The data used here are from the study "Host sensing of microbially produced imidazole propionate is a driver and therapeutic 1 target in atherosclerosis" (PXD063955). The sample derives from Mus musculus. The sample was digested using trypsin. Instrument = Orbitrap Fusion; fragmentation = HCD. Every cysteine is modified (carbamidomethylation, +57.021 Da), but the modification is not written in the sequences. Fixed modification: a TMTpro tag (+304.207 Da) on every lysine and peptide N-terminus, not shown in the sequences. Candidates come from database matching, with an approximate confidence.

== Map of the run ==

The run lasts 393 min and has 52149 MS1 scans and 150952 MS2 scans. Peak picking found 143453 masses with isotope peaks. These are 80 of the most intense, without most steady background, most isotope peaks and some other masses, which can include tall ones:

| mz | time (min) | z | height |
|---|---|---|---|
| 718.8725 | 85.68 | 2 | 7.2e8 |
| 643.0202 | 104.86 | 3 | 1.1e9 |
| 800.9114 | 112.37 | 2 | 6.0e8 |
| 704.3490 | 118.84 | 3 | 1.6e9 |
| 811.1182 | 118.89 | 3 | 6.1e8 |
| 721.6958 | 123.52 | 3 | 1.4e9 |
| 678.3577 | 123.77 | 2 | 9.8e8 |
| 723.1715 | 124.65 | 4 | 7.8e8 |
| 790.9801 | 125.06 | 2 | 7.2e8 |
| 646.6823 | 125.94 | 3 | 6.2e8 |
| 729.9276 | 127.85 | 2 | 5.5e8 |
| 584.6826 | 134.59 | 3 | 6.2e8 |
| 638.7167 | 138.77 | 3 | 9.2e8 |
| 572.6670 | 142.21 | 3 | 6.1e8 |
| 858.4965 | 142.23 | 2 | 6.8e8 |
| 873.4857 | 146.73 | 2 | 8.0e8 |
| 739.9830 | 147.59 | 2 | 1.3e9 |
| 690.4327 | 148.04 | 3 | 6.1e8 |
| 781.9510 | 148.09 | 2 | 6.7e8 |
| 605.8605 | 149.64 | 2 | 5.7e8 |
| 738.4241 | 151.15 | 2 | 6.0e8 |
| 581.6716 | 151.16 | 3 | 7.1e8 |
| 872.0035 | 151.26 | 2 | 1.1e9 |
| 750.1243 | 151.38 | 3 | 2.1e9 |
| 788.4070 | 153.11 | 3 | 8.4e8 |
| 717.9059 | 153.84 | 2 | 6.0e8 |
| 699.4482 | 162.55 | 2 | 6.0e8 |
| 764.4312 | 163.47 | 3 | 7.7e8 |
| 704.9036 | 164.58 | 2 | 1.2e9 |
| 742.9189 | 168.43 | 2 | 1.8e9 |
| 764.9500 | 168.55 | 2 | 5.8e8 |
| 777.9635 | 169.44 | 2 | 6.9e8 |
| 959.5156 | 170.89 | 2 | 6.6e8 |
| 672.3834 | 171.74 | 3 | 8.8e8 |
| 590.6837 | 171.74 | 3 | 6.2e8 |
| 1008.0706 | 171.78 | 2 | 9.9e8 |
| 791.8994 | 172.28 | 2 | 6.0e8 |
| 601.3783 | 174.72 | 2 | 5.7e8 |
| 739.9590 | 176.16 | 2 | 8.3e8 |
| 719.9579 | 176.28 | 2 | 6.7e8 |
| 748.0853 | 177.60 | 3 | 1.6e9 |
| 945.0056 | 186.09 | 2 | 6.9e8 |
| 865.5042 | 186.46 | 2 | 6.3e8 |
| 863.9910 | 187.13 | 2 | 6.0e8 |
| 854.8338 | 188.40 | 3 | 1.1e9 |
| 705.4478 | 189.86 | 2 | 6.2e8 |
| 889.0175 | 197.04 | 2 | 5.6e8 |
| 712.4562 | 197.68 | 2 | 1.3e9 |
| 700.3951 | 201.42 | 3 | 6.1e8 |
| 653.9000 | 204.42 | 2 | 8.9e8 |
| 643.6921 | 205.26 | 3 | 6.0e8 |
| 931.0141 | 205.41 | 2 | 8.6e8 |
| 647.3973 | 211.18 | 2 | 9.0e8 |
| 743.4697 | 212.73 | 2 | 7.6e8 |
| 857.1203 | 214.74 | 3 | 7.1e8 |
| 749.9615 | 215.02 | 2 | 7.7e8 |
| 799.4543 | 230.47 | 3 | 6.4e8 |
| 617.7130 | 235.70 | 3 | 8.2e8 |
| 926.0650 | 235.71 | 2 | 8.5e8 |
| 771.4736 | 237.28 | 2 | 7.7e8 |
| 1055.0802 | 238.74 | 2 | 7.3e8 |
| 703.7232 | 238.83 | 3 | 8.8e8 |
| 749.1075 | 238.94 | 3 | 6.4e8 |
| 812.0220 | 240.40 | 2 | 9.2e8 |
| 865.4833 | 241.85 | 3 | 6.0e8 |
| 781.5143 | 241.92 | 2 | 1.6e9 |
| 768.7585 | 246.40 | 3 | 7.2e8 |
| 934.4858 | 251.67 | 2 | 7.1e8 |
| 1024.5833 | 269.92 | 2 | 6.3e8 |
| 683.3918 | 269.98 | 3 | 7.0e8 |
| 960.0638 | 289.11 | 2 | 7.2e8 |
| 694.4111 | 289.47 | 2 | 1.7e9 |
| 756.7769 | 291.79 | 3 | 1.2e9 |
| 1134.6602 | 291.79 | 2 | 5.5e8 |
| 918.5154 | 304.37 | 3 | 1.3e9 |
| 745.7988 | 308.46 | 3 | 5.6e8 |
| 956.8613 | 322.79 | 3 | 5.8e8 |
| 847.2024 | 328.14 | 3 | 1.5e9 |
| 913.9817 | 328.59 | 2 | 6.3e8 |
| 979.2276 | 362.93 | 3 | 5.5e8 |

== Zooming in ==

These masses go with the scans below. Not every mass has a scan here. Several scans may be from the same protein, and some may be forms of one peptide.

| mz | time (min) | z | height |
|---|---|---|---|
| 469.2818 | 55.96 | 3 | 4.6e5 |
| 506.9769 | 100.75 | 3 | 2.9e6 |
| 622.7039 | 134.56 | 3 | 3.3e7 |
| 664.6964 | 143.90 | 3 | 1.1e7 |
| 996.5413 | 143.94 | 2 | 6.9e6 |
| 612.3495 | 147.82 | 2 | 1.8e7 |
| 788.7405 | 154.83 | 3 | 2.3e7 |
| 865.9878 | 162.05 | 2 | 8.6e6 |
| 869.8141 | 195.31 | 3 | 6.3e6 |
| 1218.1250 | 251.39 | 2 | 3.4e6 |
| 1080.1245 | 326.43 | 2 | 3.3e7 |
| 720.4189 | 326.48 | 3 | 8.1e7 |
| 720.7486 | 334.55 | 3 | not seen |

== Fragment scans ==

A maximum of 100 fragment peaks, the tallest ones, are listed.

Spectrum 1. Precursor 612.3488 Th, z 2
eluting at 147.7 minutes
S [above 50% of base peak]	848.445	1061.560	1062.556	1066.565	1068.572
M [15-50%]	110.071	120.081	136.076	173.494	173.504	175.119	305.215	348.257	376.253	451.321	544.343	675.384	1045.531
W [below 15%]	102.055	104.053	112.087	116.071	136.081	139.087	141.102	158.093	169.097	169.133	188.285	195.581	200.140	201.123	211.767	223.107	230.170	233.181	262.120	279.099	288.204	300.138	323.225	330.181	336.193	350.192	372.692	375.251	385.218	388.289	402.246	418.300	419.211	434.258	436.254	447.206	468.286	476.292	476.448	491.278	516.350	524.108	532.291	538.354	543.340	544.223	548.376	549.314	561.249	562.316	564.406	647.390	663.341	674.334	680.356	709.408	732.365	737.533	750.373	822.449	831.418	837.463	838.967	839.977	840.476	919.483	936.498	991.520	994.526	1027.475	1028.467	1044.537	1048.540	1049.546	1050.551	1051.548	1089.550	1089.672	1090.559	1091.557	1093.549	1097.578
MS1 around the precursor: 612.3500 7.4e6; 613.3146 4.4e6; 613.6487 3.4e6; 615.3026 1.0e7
Ions assigned: {"104.053": "M immonium", "112.087": "R-NH3 immonium", "120.081": "F immonium", "158.093": "y1-NH3", "175.119": "y1", "288.204": "y2", "300.138": "int(PAM)", "305.215": "whole tag", "348.257": "a1", "376.253": "b1", "385.218": "y3-NH3", "402.246": "y3", "447.206": "int(PAMF)", "516.350": "a3", "532.291": "y4-NH3", "544.343": "b3", "549.314": "y4", "561.249": "int(PAMFN)", "647.390": "a4", "674.334": "int(PAMFNI)", "675.384": "b4", "680.356": "y5", "822.449": "b5", "831.418": "y7-NH3", "848.445": "y7", "936.498": "b6"}
Match: APAMFNIR 0.99

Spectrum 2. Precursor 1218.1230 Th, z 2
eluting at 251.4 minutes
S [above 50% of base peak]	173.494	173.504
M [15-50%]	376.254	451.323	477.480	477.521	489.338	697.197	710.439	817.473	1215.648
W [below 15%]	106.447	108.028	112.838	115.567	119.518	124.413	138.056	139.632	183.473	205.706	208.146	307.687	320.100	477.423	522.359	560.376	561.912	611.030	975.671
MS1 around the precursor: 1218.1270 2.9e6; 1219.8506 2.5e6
Ions assigned: {"376.254": "b1", "451.323": "y1", "489.338": "b2", "522.359": "y2", "560.376": "b3", "710.439": "y4", "817.473": "b5"}
Match: ALAQEWGCPFMETSAK at M+1 0.75 / ALAEEWGCPFMETSAK 0.10
The evidence is split between these peptides.

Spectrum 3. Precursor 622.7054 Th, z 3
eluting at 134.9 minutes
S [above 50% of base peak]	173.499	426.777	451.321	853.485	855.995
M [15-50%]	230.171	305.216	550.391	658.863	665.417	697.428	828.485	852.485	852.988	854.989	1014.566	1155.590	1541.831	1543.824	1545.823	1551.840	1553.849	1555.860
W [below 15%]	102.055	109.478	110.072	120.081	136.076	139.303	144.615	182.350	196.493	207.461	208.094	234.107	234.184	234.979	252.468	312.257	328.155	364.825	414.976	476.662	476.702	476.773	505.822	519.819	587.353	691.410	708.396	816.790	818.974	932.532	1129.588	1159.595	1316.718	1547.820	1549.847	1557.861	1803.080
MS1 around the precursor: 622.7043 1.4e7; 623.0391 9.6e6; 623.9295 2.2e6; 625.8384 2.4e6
Ions assigned: {"136.076": "Y immonium", "305.216": "whole tag", "426.777": "b2++", "451.321": "y1", "519.819": "b3++", "550.391": "y2", "658.863": "b5++", "665.417": "y3", "708.396": "b6++", "828.485": "y4", "1014.566": "y5", "1129.588": "y6", "1316.718": "b5"}
Match: KDWYDVK 0.99

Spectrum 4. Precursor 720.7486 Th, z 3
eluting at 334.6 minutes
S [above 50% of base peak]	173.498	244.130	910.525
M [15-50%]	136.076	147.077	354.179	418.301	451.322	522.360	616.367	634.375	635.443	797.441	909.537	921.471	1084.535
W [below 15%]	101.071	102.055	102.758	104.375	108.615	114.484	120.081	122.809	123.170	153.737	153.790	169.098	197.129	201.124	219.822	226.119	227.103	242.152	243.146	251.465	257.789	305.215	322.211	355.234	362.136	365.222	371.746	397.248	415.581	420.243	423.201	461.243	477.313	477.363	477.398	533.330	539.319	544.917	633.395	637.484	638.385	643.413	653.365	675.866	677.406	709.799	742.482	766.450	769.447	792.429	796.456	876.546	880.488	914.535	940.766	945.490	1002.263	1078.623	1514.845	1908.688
Ions assigned: {"101.071": "Q immonium", "136.076": "Y immonium", "147.077": "y1", "226.119": "y2-H2O", "227.103": "y2-NH3", "244.130": "y2", "305.215": "whole tag", "354.179": "int(PAGQ)", "355.234": "int(LLQ)", "420.243": "b1", "533.330": "b2", "616.367": "b3-H2O", "634.375": "b3", "769.447": "a4", "797.441": "b4", "910.525": "b5", "1078.623": "b7"}
Match: N[Deamidated]ITYLPAGQSVLLQLPQ 0.99

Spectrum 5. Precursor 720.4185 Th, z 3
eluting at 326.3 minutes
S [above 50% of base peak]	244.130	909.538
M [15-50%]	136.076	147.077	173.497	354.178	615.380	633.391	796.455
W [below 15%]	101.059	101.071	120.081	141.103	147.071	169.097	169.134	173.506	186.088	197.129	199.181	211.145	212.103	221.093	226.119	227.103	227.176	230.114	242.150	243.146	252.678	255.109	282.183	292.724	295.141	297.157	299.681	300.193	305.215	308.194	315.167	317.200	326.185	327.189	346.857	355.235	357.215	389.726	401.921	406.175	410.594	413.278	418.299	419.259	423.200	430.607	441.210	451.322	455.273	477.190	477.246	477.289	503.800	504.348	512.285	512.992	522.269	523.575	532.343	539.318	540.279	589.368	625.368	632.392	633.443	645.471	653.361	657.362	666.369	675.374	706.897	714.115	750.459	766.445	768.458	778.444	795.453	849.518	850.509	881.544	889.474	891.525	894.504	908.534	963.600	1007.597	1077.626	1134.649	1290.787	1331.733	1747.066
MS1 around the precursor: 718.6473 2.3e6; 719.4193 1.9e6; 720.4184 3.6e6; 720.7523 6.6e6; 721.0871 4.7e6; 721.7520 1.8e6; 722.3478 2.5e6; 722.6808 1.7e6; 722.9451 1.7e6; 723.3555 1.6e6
Relative to scan 4, the neutral mass is about 0.99 Da lighter. The peaks in common include that scan's y1 and y2. Shifted by that mass: that scan's b1 to 419.259, b2 to 532.343, b3 to 633.391, b4 to 796.455, b5 to 909.538.
Ions assigned: {"101.071": "Q immonium", "136.076": "Y immonium", "141.103": "int(PA-CO)", "147.077": "y1", "169.097": "int(PA)", "186.088": "int(GQ)", "199.181": "int(LL-CO)", "211.145": "int(LP)", "226.119": "y2-H2O", "227.103": "y2-NH3", "227.176": "int(LL)", "242.150": "int(LQ)", "244.130": "y2", "282.183": "int(LPA)", "297.157": "int(QSV-H2O)", "300.193": "int(SVL)", "305.215": "whole tag", "315.167": "int(QSV)", "354.178": "int(PAGQ)", "355.235": "int(LLQ)", "357.215": "y3", "413.278": "int(SVLL)", "419.259": "b1", "441.210": "int(PAGQS)", "504.348": "a2", "532.343": "b2", "540.279": "int(PAGQSV)", "615.380": "b3-H2O", "633.391": "b3", "768.458": "a4", "778.444": "b4-H2O", "796.455": "b4", "881.544": "a5", "891.525": "b5-H2O", "909.538": "b5", "1007.597": "y9-H2O", "1077.626": "b7", "1134.649": "b8", "1331.733": "b10-H2O"}
Match: NITYLPAGQSVLLQLPQ 0.99

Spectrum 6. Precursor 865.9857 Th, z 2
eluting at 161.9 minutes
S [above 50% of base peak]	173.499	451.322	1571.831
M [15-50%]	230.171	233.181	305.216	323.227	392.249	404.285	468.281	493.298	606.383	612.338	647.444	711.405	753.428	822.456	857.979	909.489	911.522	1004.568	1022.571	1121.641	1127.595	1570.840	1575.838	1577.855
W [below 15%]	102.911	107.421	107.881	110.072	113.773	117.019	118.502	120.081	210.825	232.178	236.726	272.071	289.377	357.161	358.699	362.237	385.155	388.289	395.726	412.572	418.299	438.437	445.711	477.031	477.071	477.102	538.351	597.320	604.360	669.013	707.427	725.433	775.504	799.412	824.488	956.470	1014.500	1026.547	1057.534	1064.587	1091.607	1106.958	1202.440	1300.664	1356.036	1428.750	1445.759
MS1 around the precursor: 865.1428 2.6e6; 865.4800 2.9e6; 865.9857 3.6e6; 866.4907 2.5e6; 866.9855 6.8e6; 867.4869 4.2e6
Ions assigned: {"120.081": "F immonium", "418.299": "b1", "451.322": "y1", "538.351": "y2", "604.360": "b3", "822.456": "b5", "909.489": "y5", "1127.595": "y7"}
Match: LEGFAQENSK 0.35 / YEIMDGAPVK 0.10
The evidence is split between these peptides.

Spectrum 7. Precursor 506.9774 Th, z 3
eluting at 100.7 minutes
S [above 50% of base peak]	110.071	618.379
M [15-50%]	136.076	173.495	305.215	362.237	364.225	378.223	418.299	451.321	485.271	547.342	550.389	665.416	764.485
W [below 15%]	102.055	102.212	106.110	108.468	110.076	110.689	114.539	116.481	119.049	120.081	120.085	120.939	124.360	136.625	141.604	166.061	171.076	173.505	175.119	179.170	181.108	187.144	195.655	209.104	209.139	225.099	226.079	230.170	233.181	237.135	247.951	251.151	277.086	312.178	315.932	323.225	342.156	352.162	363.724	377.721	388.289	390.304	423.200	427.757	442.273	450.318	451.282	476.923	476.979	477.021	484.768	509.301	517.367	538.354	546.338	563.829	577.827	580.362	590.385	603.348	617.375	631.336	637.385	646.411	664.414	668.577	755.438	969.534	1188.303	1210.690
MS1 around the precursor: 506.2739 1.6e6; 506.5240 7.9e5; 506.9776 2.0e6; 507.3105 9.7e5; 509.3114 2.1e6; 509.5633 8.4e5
Ions assigned: {"102.055": "E immonium", "110.071": "H immonium", "181.108": "int(AH-CO)", "209.104": "int(AH)", "209.139": "int(HV-CO)", "237.135": "int(HV)", "305.215": "whole tag", "352.162": "int(HVD)", "378.223": "b4++", "390.304": "a1", "418.299": "b1", "423.200": "int(AHVD)", "427.757": "b5++", "442.273": "y5-H2O++", "451.321": "y1", "485.271": "b6++", "547.342": "b2", "550.389": "y2", "590.385": "a3", "618.379": "b3", "665.416": "y3", "755.438": "b4", "764.485": "y4", "969.534": "b6"}
Match: IEAHVDVK 0.99

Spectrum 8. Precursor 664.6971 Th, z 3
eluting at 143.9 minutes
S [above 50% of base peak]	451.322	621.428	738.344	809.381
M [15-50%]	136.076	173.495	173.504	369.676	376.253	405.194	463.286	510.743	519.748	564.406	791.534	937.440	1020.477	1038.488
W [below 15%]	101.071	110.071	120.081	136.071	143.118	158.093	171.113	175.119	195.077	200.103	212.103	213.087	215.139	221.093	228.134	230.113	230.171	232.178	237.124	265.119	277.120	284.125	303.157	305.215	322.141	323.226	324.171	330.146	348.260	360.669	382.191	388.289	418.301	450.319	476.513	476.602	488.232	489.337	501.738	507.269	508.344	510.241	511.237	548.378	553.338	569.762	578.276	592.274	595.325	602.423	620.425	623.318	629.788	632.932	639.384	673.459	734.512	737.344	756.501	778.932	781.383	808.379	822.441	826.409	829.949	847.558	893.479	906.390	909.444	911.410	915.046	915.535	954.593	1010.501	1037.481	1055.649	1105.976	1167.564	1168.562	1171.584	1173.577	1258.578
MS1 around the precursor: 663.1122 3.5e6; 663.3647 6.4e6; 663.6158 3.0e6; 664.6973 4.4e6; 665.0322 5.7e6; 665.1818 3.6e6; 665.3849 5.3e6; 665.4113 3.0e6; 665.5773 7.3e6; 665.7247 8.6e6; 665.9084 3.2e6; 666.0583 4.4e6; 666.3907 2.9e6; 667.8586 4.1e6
Ions assigned: {"101.071": "Q immonium", "136.076": "Y immonium", "143.118": "int(GI-CO)", "171.113": "int(GI)", "200.103": "int(AQ)", "212.103": "int(QT-H2O)", "221.093": "int(YG)", "228.134": "int(GIG)", "230.113": "int(QT)", "237.124": "int(TY-CO)", "265.119": "int(TY)", "305.215": "whole tag", "322.141": "int(TYG)", "348.260": "a1", "376.253": "b1", "451.322": "y1", "463.286": "b2", "564.406": "y2", "595.325": "a3", "621.428": "y3", "623.318": "b3", "734.512": "y4", "738.344": "b4", "781.383": "a5", "791.534": "y5", "809.381": "b5", "909.444": "a6", "937.440": "b6", "954.593": "y6", "1010.501": "a7", "1020.477": "b7-H2O", "1038.488": "b7", "1055.649": "y7", "1258.578": "b9"}
Match: ASCDAQTYGIGLK 0.99

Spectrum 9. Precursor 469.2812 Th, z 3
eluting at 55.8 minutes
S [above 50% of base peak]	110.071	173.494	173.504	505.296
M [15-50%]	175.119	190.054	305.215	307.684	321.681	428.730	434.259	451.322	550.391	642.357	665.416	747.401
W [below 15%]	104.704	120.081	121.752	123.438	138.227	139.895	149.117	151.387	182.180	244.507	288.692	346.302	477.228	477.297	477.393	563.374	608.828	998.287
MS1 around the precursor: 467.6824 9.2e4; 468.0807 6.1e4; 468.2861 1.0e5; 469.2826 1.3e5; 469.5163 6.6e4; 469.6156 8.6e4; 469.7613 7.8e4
Against scan 7, the neutral mass is about 113.09 Da lighter. Recurring here: scan 7's y1, y2 and y3. Shifted by that mass, divided by the ion's charge: that scan's b2 to 434.259 (b1 here), b3 to 505.296 (b2 here), b4 to 642.357 (b3 here), b4++ to 321.681 (b3++ here), b6++ to 428.730 (b5++ here).
Ions assigned: {"110.071": "H immonium", "305.215": "whole tag", "321.681": "b3++", "428.730": "b5++", "434.259": "b1", "451.322": "y1", "477.297": "a2", "505.296": "b2", "550.391": "y2", "642.357": "b3", "665.416": "y3"}
Match: EAHVDVK 0.99

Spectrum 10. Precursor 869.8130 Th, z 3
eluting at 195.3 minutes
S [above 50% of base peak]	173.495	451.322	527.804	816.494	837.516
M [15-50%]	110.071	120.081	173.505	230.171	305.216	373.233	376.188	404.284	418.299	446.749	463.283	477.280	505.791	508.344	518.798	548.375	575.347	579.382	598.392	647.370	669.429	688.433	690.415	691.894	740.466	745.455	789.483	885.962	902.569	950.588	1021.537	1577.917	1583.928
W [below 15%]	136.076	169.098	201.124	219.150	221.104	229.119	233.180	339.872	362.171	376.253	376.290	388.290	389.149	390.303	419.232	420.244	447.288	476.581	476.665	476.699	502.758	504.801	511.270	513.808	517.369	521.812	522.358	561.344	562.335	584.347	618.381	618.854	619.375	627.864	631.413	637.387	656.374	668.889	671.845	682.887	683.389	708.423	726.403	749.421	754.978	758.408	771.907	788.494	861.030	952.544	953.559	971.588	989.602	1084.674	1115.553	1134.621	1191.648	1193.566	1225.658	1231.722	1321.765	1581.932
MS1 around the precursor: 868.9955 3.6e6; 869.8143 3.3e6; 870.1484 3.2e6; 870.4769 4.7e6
Ions assigned: {"110.071": "H immonium", "120.081": "F immonium", "169.098": "int(PA)", "201.124": "int(LS)", "229.119": "int(LD)", "305.216": "whole tag", "376.253": "b1", "389.149": "int(CLD)", "447.288": "b2", "451.322": "y1", "477.280": "b7++", "518.798": "b8-H2O++", "527.804": "b8++", "575.347": "b3", "584.347": "b9++", "598.392": "y2", "618.854": "b10-H2O++", "627.864": "b10++", "647.370": "b11-H2O++", "656.374": "b11++", "669.429": "y3", "682.887": "b12-H2O++", "683.389": "b12-H2O++ iso1", "688.433": "b4", "691.894": "b12++", "740.466": "y4", "745.455": "b5", "771.907": "b13++", "788.494": "a6", "816.494": "b6", "837.516": "y5", "885.962": "b15++", "952.544": "y6", "953.559": "b7", "1225.658": "y8"}
Match: AAQIGAHTLSGACLDPAAFK 0.99

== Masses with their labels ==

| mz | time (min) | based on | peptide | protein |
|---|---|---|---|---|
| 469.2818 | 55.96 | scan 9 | EAHVDVK | Rps3a (or a close relative) |
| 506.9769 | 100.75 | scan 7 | IEAHVDVK | Rps3a |
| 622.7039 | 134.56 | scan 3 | KDWYDVK | Rps3a |
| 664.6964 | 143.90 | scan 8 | ASCDAQTYGIGLK | Etfdh |
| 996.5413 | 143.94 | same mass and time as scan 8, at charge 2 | ASCDAQTYGIGLK | Etfdh |
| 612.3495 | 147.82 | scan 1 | APAMFNIR | Rps3a |
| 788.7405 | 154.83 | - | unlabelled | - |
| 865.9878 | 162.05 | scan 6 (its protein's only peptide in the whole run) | LEGFAQENSK (only a guess) | Grm5, if the peptide is right (rests on one peptide) |
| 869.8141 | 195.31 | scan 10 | AAQIGAHTLSGACLDPAAFK | Etfdh |
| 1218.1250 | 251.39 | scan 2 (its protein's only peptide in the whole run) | ALAQEWGCPFMETSAK at M+1 (uncertain) | Rap2c, if the peptide is right (rests on one peptide) |
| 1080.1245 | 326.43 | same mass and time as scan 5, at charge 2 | NITYLPAGQSVLLQLPQ | Phb1 |
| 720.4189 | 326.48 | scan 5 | NITYLPAGQSVLLQLPQ | Phb1 |
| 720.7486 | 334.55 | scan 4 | N[Deamidated]ITYLPAGQSVLLQLPQ | Phb1 |

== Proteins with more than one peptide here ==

- Scans 1, 3, 7 and 9: 4 peptides of Small ribosomal subunit protein eS1 (Rps3a, P97351). These scans cover residues 28-42 and 121-128 of its 264 residues. 1 of the peptides could also come from a close relative.
- Scans 8 and 10: 2 peptides of Electron transfer flavoprotein-ubiquinone oxidoreductase, mitochondrial (Etfdh, Q921G7). These scans cover residues 105-124 and 263-275 of its 616 residues.